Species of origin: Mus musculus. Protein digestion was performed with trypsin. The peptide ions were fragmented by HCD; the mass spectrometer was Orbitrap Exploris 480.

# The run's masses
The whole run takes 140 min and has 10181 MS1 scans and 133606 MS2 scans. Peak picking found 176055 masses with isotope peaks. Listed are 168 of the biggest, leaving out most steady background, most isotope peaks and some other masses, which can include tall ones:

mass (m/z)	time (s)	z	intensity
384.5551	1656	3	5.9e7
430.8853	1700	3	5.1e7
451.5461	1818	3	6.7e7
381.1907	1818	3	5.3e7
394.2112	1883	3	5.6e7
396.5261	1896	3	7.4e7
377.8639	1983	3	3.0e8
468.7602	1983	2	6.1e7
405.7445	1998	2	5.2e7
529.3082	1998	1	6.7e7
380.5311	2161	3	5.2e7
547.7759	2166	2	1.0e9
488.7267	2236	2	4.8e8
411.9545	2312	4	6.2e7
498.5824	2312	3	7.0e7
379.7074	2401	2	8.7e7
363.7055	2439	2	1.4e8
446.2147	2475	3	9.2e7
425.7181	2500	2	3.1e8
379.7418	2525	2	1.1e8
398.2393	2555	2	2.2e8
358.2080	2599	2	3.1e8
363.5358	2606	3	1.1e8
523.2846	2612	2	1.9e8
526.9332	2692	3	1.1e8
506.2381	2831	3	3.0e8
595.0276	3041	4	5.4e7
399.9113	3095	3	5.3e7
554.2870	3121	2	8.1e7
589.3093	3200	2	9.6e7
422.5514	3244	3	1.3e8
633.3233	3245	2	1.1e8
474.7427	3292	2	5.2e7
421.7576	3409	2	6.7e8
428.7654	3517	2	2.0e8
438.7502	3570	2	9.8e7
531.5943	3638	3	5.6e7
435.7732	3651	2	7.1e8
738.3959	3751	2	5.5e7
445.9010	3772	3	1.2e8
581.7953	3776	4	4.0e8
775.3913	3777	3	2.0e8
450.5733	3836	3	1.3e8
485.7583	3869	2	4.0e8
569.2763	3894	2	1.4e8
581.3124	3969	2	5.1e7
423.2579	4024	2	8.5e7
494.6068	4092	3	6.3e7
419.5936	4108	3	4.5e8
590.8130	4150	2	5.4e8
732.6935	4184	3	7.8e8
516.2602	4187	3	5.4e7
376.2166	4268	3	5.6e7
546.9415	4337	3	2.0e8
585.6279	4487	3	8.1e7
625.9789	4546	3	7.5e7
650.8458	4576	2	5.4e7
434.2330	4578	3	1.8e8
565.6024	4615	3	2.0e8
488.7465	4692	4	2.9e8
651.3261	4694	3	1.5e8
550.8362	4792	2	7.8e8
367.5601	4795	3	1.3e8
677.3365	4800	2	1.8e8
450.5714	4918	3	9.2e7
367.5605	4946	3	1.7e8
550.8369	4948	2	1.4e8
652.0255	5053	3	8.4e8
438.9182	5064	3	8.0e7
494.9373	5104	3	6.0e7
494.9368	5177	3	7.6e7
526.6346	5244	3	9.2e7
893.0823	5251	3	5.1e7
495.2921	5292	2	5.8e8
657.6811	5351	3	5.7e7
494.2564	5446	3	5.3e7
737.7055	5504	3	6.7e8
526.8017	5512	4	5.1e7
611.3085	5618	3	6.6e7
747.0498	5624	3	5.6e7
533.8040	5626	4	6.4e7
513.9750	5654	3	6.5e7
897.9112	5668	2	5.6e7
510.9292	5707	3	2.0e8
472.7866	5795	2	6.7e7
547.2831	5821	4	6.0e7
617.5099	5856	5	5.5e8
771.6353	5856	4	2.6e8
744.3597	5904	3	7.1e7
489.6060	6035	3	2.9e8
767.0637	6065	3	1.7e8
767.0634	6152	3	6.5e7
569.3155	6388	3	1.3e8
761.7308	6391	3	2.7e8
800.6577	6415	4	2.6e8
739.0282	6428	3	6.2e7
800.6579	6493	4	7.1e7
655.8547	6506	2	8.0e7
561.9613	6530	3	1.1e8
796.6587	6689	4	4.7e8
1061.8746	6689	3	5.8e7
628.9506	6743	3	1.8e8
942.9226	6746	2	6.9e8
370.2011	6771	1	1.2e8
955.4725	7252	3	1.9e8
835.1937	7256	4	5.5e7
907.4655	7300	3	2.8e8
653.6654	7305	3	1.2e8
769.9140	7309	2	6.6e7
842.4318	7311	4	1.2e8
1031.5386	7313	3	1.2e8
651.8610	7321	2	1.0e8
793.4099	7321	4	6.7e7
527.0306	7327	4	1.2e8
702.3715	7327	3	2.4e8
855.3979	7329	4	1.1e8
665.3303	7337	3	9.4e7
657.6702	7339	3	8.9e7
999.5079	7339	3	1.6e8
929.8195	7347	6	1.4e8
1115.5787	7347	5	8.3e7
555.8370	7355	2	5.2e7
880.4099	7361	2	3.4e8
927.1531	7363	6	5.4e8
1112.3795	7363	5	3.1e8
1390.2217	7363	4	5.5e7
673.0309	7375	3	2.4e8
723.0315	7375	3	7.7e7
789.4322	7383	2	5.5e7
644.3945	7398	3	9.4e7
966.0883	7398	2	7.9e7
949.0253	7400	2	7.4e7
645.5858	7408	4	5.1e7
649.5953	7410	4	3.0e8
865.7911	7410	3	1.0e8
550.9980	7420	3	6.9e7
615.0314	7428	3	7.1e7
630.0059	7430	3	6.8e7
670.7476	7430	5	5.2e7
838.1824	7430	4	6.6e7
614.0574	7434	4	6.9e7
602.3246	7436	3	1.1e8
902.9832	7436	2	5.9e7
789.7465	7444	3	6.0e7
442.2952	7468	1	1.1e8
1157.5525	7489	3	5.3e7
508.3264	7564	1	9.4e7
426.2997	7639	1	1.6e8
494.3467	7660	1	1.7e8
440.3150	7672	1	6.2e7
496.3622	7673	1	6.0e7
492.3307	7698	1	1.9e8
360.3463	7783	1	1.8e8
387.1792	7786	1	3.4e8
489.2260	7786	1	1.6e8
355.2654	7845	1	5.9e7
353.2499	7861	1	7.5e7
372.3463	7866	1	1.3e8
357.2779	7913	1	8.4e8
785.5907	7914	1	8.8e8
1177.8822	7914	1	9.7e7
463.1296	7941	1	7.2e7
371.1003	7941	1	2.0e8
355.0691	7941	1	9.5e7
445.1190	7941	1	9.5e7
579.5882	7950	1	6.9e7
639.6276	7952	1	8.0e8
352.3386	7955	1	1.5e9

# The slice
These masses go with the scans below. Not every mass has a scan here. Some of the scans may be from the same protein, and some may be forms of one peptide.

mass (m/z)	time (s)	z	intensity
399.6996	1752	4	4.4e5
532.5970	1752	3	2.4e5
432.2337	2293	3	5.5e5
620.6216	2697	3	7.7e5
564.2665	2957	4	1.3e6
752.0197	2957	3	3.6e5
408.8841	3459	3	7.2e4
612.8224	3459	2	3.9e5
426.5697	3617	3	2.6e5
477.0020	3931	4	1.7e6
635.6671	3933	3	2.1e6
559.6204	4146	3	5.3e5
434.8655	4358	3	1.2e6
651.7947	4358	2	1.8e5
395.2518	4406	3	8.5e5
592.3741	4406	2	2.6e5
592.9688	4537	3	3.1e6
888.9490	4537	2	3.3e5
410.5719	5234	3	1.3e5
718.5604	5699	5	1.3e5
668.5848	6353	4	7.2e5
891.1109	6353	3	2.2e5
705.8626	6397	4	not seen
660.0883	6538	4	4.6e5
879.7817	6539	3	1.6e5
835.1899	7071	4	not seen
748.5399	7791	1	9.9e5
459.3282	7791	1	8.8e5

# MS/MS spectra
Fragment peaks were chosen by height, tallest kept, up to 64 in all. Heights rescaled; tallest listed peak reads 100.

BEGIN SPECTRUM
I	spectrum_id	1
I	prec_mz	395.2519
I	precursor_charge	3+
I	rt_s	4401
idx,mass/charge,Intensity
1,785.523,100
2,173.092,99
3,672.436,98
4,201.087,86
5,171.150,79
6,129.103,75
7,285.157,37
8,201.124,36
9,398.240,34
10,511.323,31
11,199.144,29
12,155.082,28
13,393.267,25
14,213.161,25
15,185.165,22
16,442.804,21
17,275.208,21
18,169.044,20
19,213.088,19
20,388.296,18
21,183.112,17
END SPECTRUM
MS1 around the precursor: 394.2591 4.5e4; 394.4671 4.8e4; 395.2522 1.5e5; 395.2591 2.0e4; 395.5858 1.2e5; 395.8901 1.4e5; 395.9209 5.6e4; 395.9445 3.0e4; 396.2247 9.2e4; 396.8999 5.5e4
Peak labels:
y1-H2O: 129.103
internal VV-CO: 171.150
a2: 173.092
internal VL-CO: 185.165
internal VV: 199.144
b2: 201.087
internal VL: 213.161
y2: 275.208
internal LGN: 285.157
y3: 388.296
y7^2+: 393.267
internal LGNI: 398.240
y8^2+: 442.804
y6: 672.436
y7: 785.523
Proposed peptide: AEVVLGNIIKK
Estimated confidence: very high
Other candidates: none

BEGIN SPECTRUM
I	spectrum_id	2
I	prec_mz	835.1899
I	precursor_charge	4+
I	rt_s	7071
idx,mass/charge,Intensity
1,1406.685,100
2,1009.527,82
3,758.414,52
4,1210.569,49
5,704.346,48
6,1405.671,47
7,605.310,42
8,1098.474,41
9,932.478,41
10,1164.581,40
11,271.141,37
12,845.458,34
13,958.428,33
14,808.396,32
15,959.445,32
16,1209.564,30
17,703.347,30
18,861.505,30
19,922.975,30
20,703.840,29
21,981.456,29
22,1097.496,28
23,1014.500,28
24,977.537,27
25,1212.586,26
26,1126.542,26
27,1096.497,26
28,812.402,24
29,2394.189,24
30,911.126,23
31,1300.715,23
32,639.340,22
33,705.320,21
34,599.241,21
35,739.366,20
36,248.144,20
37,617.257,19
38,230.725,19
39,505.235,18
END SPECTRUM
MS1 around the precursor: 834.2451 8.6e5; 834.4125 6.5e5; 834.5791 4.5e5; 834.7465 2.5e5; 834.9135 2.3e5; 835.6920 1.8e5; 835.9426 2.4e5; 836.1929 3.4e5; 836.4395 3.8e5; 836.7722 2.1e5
Peak labels: nothing assigned
Proposed peptide: unknown

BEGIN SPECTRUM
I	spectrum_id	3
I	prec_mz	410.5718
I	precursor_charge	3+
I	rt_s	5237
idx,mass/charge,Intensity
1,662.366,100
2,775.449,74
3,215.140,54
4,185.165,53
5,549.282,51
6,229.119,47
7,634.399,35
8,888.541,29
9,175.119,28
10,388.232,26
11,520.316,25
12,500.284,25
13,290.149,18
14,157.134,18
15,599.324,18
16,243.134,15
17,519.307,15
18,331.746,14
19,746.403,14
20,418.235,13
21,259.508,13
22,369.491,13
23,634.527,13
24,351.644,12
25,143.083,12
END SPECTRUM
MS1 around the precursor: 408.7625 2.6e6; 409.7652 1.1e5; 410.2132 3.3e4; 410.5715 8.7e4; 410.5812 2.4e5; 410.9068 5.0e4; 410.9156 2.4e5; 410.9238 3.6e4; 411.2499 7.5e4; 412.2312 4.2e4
Peak labels:
b2: 143.083
y1: 175.119
y7^2+: 388.232
y4: 418.235
y6: 662.366
y7: 775.449
Proposed peptide: AAKPSLPFVGSR
Estimated confidence: high
Other candidates: none

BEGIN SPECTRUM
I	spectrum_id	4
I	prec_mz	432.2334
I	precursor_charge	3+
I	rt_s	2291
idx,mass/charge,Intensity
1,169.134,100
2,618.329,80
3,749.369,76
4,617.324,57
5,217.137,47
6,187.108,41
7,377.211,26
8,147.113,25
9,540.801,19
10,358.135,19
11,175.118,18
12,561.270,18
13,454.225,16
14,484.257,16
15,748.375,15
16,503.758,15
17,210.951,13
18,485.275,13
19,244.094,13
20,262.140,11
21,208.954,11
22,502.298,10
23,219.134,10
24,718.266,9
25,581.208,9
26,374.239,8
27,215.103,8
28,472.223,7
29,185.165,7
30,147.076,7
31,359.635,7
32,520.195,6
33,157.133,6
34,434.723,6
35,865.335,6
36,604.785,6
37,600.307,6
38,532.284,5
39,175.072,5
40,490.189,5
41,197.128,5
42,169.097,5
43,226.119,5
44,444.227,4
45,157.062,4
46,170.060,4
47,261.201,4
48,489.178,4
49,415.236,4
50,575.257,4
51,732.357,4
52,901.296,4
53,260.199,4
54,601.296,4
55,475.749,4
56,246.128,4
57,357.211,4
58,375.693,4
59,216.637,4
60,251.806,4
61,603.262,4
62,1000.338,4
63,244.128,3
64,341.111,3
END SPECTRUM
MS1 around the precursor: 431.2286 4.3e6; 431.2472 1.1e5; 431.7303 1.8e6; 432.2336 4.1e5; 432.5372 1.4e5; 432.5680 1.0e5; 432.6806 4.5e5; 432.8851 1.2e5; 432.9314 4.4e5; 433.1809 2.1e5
Peak labels:
y1: 175.118
a2: 187.108
b2: 215.103
y6^2+: 377.211
y7^2+: 434.723
y8-NH3^2+: 475.749
y8^2+: 484.257
y9-NH3^2+: 532.284
y9^2+: 540.801
Proposed peptide: DVLVDHEGVRR
Estimated confidence: very high
Other candidates: none

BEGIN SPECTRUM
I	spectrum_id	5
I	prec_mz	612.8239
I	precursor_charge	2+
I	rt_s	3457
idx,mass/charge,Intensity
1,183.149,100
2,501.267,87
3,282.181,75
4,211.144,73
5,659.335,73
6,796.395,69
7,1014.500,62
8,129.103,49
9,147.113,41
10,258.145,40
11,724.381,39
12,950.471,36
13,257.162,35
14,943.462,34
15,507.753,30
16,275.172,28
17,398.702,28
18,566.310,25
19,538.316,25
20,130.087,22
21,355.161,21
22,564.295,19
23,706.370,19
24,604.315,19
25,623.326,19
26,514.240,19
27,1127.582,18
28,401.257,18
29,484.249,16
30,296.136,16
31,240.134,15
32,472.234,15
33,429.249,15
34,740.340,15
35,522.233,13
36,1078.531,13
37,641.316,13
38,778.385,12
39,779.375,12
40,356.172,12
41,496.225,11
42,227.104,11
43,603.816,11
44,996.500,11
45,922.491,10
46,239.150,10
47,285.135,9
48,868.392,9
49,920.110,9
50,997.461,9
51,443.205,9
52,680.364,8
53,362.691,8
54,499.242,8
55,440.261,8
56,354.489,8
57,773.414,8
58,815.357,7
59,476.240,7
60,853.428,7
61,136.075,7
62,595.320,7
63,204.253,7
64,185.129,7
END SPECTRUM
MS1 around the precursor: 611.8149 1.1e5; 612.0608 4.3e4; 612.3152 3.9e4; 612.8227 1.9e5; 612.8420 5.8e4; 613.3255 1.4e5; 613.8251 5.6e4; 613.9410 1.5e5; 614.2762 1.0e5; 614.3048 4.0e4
Peak labels:
y1-H2O: 129.103
y1-NH3: 130.087
y1: 147.113
a2: 183.149
internal LA: 185.129
b2: 211.144
internal PE: 227.104
y2-H2O: 257.162
y2-NH3: 258.145
y2: 275.172
b3: 282.181
internal FH: 285.135
internal HGT: 296.136
internal PEQ: 355.161
internal AFH: 356.172
b7^2+: 362.691
y7^2+: 398.702
a4: 401.257
b4: 429.249
internal FHGT: 443.205
y8^2+: 472.234
y9-NH3^2+: 499.242
y4: 501.267
y9^2+: 507.753
a5: 538.316
y10^2+: 564.295
b5: 566.310
prec-H2O^2+: 603.816
b6: 623.326
y6: 659.335
b7-H2O: 706.370
b7: 724.381
y7-H2O: 778.385
y7-NH3: 779.375
y7: 796.395
y8: 943.462
b9: 950.471
y9: 1014.500
b10: 1078.531
y10: 1127.582
Proposed peptide: PLAFHGTPEQK
Estimated confidence: very high
Other candidates: none

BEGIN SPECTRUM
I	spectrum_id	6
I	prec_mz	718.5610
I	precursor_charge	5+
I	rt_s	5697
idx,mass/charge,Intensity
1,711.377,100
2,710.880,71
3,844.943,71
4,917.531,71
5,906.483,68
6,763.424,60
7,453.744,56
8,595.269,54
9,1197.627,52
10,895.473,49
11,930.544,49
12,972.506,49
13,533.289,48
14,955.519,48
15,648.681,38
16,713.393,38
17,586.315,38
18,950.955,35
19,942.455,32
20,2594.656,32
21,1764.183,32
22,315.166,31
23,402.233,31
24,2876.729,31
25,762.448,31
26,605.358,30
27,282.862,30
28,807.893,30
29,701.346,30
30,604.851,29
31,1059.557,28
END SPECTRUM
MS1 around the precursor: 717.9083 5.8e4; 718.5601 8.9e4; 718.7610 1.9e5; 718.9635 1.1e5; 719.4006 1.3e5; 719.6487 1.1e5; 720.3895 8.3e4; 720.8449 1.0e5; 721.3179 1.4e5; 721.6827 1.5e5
Peak labels:
y5: 533.289
y11^2+: 604.851
y11^2+ isotope: 605.358
y15^2+: 844.943
y16^2+: 895.473
y9: 917.531
b16-NH3^2+: 942.455
b16^2+: 950.955
Proposed peptide: TEGEHSKEVIKPYDWTYTTDYKGTLLGESLK
Estimated confidence: low
Other candidates: none

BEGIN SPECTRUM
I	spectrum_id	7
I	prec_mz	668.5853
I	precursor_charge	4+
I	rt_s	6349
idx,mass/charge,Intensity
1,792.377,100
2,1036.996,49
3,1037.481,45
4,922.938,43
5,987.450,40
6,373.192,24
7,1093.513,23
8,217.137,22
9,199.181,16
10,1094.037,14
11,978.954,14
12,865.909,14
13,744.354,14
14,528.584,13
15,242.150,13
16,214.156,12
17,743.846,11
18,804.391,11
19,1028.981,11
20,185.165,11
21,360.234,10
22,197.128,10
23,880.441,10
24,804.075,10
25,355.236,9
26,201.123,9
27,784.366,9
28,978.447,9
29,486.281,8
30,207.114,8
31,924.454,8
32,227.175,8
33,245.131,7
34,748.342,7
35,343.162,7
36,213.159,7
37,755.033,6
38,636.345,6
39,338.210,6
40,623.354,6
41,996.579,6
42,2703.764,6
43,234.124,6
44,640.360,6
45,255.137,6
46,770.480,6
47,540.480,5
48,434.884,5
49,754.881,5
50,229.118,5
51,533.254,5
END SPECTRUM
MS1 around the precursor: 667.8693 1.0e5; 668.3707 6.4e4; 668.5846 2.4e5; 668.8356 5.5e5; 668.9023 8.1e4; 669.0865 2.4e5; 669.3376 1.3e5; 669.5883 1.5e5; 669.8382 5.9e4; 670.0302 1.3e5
Peak labels:
internal IV-CO: 185.165
internal LI-CO: 199.181
internal VE-CO: 201.123
internal IV: 213.159
internal QL-CO: 214.156
a2: 217.137
internal LI: 227.175
internal VE: 229.118
internal QL: 242.150
b2: 245.131
internal VEN: 343.162
internal QLI: 355.236
y3: 360.234
b3: 373.192
b4: 486.281
y13^3+: 528.584
y5: 636.345
y12^2+: 743.846
y12^2+ isotope: 744.354
y13^2+: 792.377
y14^2+: 865.909
y15^2+: 922.938
y16-H2O^2+: 978.447
y16-H2O^2+ isotope: 978.954
y16^2+: 987.450
y17^2+: 1036.996
y18^2+: 1093.513
Proposed peptide: LMQLIVENFPSYRDEAEFEGKR
Estimated confidence: very high
Other candidates: none

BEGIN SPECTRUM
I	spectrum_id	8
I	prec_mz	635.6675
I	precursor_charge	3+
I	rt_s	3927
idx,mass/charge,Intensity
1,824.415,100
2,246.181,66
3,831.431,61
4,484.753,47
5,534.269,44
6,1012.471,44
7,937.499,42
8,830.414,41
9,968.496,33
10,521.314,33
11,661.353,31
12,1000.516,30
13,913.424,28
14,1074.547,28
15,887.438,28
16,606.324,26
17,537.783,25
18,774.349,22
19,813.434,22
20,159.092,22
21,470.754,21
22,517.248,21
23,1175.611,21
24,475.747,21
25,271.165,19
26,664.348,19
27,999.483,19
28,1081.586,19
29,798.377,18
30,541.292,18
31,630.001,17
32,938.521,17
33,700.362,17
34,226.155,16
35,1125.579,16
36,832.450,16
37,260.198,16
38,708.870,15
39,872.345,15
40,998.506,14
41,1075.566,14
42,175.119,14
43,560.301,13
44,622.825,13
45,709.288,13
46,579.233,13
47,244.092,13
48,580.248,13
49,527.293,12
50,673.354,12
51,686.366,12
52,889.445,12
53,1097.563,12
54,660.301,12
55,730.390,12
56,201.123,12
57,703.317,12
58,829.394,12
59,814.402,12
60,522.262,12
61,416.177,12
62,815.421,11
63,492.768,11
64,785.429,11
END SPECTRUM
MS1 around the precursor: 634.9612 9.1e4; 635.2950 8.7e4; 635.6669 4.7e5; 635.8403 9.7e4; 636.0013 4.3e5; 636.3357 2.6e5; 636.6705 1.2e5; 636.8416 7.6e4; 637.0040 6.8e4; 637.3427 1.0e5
Peak labels:
internal VT: 201.123
internal QD: 244.092
y2: 246.181
internal TAQD: 416.177
b9-H2O^2+: 475.747
b9^2+: 484.753
b5-NH3: 517.248
b5: 534.269
y9^2+: 537.783
b10^2+: 541.292
y5: 560.301
b11^2+: 622.825
prec-NH3^3+: 630.001
y6: 661.353
b12-H2O^2+: 664.348
b12^2+: 673.354
y12^2+: 686.366
b13-NH3^2+: 700.362
b13^2+: 708.870
b7: 730.390
b8-H2O: 813.434
b8-NH3: 814.402
y7: 824.415
b15^2+: 830.414
b8: 831.431
y8: 937.499
b9: 968.496
y9: 1074.547
b10: 1081.586
y10: 1175.611
Proposed peptide: KGSFNPVTHIYTAQDVK
Estimated confidence: very high
Other candidates: none

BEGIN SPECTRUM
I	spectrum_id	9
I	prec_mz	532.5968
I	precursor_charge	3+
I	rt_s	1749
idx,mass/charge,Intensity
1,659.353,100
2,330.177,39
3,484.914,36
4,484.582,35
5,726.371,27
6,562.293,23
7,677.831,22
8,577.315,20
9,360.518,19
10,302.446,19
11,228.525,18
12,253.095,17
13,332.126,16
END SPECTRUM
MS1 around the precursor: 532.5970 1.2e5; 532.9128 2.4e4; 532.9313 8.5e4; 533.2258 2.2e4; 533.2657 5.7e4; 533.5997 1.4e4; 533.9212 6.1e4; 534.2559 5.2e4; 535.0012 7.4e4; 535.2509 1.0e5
Peak labels:
internal DH: 253.095
y6^2+: 330.177
y13^3+: 484.582
y13^3+ isotope: 484.914
y5: 562.293
y6: 659.353
y12^2+: 677.831
y13^2+: 726.371
Proposed peptide: SGPSDHDLKPNATTR
Estimated confidence: high
Other candidates: none

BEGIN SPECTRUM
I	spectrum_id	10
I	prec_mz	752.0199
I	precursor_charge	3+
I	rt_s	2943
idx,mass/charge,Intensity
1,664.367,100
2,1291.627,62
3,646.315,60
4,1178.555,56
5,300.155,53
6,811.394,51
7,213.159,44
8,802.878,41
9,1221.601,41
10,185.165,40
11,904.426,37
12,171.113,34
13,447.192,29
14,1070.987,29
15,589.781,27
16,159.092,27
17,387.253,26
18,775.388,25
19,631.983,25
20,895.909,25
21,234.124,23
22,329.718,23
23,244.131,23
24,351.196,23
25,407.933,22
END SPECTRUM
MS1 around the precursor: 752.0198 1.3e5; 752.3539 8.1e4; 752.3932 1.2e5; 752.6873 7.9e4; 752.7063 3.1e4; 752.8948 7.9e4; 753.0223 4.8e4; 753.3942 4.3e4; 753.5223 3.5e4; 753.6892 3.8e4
Peak labels:
imm(W): 159.092
b2: 171.113
internal DK: 244.131
b3: 300.155
b4: 447.192
y5: 664.367
y14-NH3^2+: 802.878
y14^2+: 811.394
y15^2+: 904.426
y18^2+: 1070.987
y10: 1221.601
Proposed peptide: LGEM(+15.99)WNNTAADDKQPYEKK
Estimated confidence: high
Other candidates: none

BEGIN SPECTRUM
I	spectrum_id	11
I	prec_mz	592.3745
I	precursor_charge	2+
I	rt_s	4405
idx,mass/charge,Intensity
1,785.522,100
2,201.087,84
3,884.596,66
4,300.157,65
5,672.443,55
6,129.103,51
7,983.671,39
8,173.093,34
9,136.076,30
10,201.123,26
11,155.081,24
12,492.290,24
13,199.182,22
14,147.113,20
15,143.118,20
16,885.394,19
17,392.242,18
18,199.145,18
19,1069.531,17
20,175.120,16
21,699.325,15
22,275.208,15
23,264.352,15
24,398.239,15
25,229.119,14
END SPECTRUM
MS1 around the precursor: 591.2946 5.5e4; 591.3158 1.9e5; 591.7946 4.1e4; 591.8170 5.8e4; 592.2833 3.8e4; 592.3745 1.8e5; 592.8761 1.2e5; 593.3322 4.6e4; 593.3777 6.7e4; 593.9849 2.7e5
Same neutral mass as scan 1, at another charge and at about the same time. Shared peaks include that scan's b2, y2, y6 and y7.
Peak labels:
y1-H2O: 129.103
y1: 147.113
a2: 173.093
internal VV: 199.145
b2: 201.087
internal EV-CO: 201.123
internal EV: 229.119
y2: 275.208
b3: 300.157
internal LGNI: 398.239
y6: 672.443
y7: 785.522
y8: 884.596
y9: 983.671
Proposed peptide: AEVVLGNIIKK
Estimated confidence: very high
Other candidates: none

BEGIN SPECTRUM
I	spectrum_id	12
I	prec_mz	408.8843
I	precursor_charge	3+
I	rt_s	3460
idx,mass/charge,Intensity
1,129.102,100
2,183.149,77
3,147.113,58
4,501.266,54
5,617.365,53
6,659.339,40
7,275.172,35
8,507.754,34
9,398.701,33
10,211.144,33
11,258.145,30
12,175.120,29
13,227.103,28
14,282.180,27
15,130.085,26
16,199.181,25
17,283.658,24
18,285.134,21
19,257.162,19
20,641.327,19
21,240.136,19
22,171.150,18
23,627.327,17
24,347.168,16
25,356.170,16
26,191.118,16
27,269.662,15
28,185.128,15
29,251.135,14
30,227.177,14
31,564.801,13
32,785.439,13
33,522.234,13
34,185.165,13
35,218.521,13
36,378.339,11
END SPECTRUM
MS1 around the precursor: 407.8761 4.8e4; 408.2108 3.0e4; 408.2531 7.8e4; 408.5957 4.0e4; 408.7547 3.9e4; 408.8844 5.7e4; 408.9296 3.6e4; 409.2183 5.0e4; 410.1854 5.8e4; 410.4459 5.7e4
Same neutral mass as scan 5, at another charge and at about the same time. The peaks in common include scan 5's b2, b3, y1, y2, y4, y6, y7^2+ and y9^2+.
Peak labels:
y1-H2O: 129.102
y1-NH3: 130.085
y1: 147.113
a2: 183.149
internal LA: 185.128
b2: 211.144
internal PE: 227.103
y4^2+: 251.135
y2-H2O: 257.162
y2-NH3: 258.145
y2: 275.172
b3: 282.180
b5^2+: 283.658
internal FH: 285.134
internal AFH: 356.170
y7^2+: 398.701
y4: 501.266
y9^2+: 507.754
y6-H2O: 641.327
y6: 659.339
Proposed peptide: PLAFHGTPEQK
Estimated confidence: very high
Other candidates: none

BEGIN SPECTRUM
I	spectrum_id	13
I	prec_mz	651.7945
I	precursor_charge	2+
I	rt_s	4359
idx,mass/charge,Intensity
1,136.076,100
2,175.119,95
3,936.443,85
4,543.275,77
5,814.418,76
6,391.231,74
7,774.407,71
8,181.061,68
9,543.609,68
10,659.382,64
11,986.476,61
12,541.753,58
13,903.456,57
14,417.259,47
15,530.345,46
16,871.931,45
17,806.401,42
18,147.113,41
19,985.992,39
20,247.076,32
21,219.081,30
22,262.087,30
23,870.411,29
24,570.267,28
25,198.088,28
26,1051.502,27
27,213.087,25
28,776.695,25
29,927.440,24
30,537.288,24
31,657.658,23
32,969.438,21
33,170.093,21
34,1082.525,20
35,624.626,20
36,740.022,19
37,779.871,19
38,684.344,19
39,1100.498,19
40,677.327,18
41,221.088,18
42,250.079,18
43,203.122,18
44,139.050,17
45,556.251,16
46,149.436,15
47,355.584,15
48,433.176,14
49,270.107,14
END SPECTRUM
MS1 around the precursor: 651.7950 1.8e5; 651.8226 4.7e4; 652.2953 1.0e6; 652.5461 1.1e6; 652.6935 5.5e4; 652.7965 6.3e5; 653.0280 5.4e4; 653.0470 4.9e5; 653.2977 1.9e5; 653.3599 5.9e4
Peak labels:
imm(Y): 136.076
y1: 147.113
b2: 221.088
b4: 433.176
y8^2+: 541.753
y4: 556.251
y9^2+: 570.267
y5: 684.344
y6: 870.411
Proposed peptide: YGPDWKDMYK
Estimated confidence: very high
Other candidates: none

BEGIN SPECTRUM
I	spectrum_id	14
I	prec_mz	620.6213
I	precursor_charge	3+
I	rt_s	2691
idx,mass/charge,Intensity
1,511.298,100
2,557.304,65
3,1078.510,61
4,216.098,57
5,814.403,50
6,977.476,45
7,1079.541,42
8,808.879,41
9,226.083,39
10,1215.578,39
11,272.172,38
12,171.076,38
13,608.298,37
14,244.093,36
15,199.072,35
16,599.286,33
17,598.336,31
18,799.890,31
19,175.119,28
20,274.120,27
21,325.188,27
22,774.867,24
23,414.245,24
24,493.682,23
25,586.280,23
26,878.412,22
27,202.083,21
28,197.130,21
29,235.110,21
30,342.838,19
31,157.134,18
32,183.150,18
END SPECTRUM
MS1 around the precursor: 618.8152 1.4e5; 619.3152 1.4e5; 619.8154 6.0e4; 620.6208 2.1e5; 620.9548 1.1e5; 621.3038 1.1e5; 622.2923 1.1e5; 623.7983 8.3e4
Peak labels:
y1: 175.119
internal SN: 202.083
a2: 216.098
b2-H2O: 226.083
b2: 244.093
y2: 272.172
y4: 414.245
y5: 511.298
y6: 598.336
y11-H2O^2+: 599.286
y11^2+: 608.298
y15-H2O^2+: 799.890
y15^2+: 808.879
y8: 814.403
y9: 977.476
y10: 1078.510
y11: 1215.578
Proposed peptide: NESNSLHTYSESPAAPR
Estimated confidence: very high
Other candidates: none

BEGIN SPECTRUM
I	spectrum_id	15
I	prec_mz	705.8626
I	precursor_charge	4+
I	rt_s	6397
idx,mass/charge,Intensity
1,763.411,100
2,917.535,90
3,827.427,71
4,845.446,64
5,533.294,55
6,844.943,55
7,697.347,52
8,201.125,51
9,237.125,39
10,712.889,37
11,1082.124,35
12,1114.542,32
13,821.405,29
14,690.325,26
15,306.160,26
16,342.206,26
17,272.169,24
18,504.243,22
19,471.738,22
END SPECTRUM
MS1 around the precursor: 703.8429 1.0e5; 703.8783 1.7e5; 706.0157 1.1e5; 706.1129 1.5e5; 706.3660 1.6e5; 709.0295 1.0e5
Peak labels:
a2: 201.125
b3: 342.206
y5: 533.294
b11-NH3^2+: 690.325
y13^2+: 712.889
y14^2+: 763.411
b7-H2O: 827.427
y15^2+: 844.943
b7: 845.446
y9: 917.535
Proposed peptide: EVIKPYDWTYTTDYKGTLLGESLK
Estimated confidence: high
Other candidates: none

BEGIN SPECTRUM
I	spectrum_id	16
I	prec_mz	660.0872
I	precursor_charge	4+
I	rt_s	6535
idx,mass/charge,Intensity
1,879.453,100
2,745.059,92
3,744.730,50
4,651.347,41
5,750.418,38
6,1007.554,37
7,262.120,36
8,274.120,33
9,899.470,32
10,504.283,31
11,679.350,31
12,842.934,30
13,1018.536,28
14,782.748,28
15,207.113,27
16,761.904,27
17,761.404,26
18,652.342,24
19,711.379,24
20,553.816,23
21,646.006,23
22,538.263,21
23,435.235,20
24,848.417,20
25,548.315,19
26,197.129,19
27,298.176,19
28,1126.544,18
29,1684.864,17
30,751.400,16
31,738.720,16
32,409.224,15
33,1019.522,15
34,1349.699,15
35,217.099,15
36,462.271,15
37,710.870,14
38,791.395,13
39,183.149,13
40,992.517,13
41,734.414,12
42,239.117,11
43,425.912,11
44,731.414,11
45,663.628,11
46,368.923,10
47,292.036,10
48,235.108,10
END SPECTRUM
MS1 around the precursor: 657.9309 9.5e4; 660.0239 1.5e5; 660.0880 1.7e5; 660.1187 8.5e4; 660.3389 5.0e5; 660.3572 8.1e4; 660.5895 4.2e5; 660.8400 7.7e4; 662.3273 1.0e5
Peak labels:
internal PV: 197.129
internal SF-CO: 207.113
internal SF-H2O: 217.099
internal SF: 235.108
internal TH: 239.117
internal FN: 262.120
b3-H2O: 274.120
internal PVT: 298.176
y3: 409.224
internal PVTH: 435.235
y8^2+: 504.283
y4: 538.263
y9^2+: 553.816
y5: 651.347
y17^3+: 679.350
y12^2+: 710.870
y19^3+: 744.730
y19^3+ isotope: 745.059
y6: 750.418
y13^2+: 761.404
y13^2+ isotope: 761.904
y20^3+: 782.748
y14^2+: 842.934
y7: 879.453
y15^2+: 899.470
y8: 1007.554
y17^2+: 1018.536
y11: 1349.699
y14: 1684.864
Proposed peptide: GSFNPVTHIYTAQDVKEVIEYAR
Estimated confidence: very high
Other candidates: none

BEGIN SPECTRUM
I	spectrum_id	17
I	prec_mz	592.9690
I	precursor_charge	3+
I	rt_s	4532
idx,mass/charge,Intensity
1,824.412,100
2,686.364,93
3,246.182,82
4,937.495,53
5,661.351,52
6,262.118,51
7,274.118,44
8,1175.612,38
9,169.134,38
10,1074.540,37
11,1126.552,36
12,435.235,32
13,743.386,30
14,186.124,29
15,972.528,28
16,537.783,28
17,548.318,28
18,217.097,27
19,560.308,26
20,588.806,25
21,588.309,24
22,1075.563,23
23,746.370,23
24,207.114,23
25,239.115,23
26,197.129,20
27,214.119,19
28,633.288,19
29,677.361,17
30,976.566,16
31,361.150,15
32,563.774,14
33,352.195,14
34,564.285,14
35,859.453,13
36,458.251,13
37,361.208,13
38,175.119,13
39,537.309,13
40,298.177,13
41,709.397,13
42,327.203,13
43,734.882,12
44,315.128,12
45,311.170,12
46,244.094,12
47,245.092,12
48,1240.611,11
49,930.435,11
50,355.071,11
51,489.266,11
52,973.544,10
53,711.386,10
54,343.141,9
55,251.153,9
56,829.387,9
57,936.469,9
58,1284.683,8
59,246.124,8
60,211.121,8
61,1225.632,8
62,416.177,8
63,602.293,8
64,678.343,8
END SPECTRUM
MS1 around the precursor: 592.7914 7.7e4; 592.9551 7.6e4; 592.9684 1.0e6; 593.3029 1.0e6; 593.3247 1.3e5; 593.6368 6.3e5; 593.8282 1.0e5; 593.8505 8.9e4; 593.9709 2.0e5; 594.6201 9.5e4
Relative to scan 8, the neutral mass is about 128.10 Da lighter. Shared peaks include that scan's y5, y6, y7, y8, y9, y9^2+, y10 and y12^2+. Moved by the same mass: scan 8's b7 to 602.293 (b6 here).
Peak labels:
internal PV-CO: 169.134
internal PV: 197.129
internal TH: 239.115
internal QD: 244.094
y2: 246.182
internal FN: 262.118
b3-H2O: 274.118
internal PVT: 298.177
internal NPV: 311.170
internal AQD: 315.128
internal THI: 352.195
y3: 361.208
internal TAQD: 416.177
internal PVTH: 435.235
y4: 489.266
y9^2+: 537.783
internal PVTHI: 548.318
y5: 560.308
y10^2+: 588.309
y10^2+ isotope: 588.806
b6: 602.293
y6: 661.351
y12-H2O^2+: 677.361
y12^2+: 686.364
internal PVTHIY: 711.386
y13-NH3^2+: 734.882
y13^2+: 743.386
y7: 824.412
b9-NH3: 936.469
y8: 937.495
y9: 1074.540
y10: 1175.612
Proposed peptide: GSFNPVTHIYTAQDVK
Estimated confidence: very high
Other candidates: none

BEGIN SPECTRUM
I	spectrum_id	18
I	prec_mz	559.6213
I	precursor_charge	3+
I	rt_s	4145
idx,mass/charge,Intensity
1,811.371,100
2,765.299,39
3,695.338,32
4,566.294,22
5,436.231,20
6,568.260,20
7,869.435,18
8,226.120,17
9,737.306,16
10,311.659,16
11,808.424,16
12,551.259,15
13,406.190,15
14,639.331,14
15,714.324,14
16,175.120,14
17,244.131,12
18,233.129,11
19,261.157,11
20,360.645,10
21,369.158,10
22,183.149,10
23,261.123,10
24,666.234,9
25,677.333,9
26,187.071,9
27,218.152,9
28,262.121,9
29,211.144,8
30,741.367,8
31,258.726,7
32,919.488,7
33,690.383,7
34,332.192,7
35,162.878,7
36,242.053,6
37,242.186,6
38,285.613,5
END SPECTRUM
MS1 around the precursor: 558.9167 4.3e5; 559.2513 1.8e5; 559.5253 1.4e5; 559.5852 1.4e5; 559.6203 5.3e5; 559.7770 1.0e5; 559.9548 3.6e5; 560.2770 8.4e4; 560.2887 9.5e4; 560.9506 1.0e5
Peak labels:
b2-H2O: 226.120
b2: 244.131
y2: 261.157
y3: 332.192
y5: 566.294
y6-H2O: 677.333
y6: 695.338
b7: 741.367
y7: 808.424
b8: 869.435
Proposed peptide: DKPITGEQIESFANK
Estimated confidence: very high
Other candidates: none

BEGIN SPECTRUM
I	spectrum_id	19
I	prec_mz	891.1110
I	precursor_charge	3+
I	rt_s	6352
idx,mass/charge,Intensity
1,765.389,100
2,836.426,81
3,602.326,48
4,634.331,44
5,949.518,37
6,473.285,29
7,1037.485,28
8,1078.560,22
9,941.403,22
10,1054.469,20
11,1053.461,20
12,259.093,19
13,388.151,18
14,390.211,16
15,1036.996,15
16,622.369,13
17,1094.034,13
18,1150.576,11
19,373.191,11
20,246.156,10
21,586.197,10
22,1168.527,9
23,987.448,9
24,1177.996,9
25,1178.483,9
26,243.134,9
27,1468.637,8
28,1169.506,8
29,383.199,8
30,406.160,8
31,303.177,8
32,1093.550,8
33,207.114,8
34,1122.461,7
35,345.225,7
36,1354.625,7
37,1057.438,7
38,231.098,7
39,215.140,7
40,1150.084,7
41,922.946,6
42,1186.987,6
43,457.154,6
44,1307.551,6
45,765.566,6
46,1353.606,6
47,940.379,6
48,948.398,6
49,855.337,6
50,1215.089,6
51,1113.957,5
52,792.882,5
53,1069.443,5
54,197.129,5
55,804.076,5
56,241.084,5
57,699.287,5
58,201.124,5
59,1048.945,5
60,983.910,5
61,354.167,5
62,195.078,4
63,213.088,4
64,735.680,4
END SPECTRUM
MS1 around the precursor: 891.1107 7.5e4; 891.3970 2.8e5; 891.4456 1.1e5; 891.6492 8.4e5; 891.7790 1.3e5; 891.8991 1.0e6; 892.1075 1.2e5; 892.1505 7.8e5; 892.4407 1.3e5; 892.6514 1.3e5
The same neutral mass as scan 7, at another charge and at about the same time. The peaks in common include scan 7's b3, y15^2+, y16^2+ and y17^2+.
Peak labels:
b3: 373.191
y6^2+: 383.199
internal EFE-H2O: 388.151
internal EFE: 406.160
y6: 765.389
y7: 836.426
y15^2+: 922.946
y16^2+: 987.448
y17^2+: 1036.996
y18^2+: 1093.550
y19^2+: 1150.084
y19^2+ isotope: 1150.576
Proposed peptide: LMQLIVENFPSYRDEAEFEGKR
Estimated confidence: high
Other candidates: none

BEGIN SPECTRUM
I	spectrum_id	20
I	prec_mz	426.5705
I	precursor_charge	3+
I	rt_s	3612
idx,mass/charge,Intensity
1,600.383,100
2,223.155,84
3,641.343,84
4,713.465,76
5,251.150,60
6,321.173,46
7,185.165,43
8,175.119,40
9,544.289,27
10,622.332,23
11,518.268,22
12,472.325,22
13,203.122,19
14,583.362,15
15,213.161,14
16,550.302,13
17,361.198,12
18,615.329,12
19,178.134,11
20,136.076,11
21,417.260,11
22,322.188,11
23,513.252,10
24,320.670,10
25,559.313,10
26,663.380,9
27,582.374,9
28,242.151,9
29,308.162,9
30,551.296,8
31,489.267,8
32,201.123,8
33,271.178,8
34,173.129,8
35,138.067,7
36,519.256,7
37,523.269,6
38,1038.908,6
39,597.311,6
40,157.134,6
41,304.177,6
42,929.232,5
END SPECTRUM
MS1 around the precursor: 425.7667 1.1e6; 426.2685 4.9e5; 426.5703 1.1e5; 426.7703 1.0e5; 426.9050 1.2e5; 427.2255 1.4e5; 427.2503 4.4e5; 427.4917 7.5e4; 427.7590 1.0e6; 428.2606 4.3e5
Peak labels:
a2: 157.134
y1: 175.119
b3-H2O: 304.177
y5^2+: 308.162
b3: 322.188
y4: 518.268
b5: 550.302
y5-H2O: 597.311
y5: 615.329
b6: 663.380
Proposed peptide: ALHVELPSQQR
Estimated confidence: high
Other candidates: none

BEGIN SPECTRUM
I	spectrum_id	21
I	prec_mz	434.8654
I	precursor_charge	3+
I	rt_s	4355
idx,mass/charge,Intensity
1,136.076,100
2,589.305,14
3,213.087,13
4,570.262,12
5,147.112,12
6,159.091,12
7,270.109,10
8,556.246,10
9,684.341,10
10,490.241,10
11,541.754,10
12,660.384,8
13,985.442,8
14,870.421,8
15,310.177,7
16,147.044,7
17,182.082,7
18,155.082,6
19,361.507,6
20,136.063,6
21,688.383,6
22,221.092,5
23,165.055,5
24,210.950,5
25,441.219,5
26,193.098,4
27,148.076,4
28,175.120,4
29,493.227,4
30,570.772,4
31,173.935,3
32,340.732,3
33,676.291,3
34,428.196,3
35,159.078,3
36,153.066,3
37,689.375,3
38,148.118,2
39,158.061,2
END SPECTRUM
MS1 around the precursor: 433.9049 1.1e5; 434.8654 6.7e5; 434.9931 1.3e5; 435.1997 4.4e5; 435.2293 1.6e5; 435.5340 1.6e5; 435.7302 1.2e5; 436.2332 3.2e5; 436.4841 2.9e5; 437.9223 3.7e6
Same neutral mass as scan 13, in a different charge state and at about the same time. The peaks in common include scan 13's b2, y1, y4, y5, y6, y8^2+ and y9^2+.
Peak labels:
imm(Y): 136.076
y1: 147.112
y1 isotope: 148.118
internal GP: 155.082
imm(W): 159.091
a2: 193.098
internal PD: 213.087
b2: 221.092
internal GPD: 270.109
y2: 310.177
y8^3+: 361.507
y3: 441.219
y7^2+: 493.227
y8^2+: 541.754
y4: 556.246
y9^2+: 570.262
y5: 684.341
y6: 870.421
y7: 985.442
Proposed peptide: YGPDWKDMYK
Estimated confidence: very high
Other candidates: none

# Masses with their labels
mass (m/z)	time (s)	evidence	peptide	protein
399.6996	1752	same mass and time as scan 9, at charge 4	SGPSDHDLKPNATTR	Pik3c3
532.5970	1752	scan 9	SGPSDHDLKPNATTR	Pik3c3
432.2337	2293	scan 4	DVLVDHEGVRR	QNG1
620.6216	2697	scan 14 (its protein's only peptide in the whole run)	NESNSLHTYSESPAAPR	Clec4a (rests on one peptide)
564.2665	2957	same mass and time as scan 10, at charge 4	LGEM(+15.99)WNNTAADDKQPYEKK	Hmgb1
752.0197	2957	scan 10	LGEM(+15.99)WNNTAADDKQPYEKK	Hmgb1
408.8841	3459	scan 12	PLAFHGTPEQK	Hexa
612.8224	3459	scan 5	PLAFHGTPEQK	Hexa
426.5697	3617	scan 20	ALHVELPSQQR	Uvrag
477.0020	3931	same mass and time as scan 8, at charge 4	KGSFNPVTHIYTAQDVK	Hexa
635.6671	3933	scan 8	KGSFNPVTHIYTAQDVK	Hexa
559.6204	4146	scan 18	DKPITGEQIESFANK	Thoc1
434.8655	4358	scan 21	YGPDWKDMYK	Hexa
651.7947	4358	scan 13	YGPDWKDMYK	Hexa
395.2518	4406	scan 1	AEVVLGNIIKK	Kcnab2
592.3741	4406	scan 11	AEVVLGNIIKK	Kcnab2
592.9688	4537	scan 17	GSFNPVTHIYTAQDVK	Hexa
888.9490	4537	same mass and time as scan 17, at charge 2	GSFNPVTHIYTAQDVK	Hexa
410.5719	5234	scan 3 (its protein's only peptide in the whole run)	AAKPSLPFVGSR	Secreted protein (Q6R5G6) (rests on one peptide)
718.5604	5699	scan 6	TEGEHSKEVIKPYDWTYTTDYKGTLLGESLK (uncertain)	Tiprl, if the peptide is right
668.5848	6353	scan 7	LMQLIVENFPSYRDEAEFEGKR	QNG1
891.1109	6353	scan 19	LMQLIVENFPSYRDEAEFEGKR	QNG1
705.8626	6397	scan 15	EVIKPYDWTYTTDYKGTLLGESLK	Tiprl
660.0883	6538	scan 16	GSFNPVTHIYTAQDVKEVIEYAR	Hexa
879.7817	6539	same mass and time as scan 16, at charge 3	GSFNPVTHIYTAQDVKEVIEYAR	Hexa
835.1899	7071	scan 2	unlabelled	-
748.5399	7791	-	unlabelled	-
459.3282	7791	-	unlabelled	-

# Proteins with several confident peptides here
- Scans 4, 7 and 19: 2 peptides of Queuosine 5'-phosphate N-glycosylase/hydrolase (QNG1, G3X8U3). These scans cover residues 20-30 and 179-200 of its 338 residues.
- Scans 5, 8, 12, 13, 16, 17 and 21: 5 peptides of Beta-hexosaminidase subunit alpha (Hexa, P29416). These scans cover residues 224-247, 426-435 and 438-448 of its 528 residues.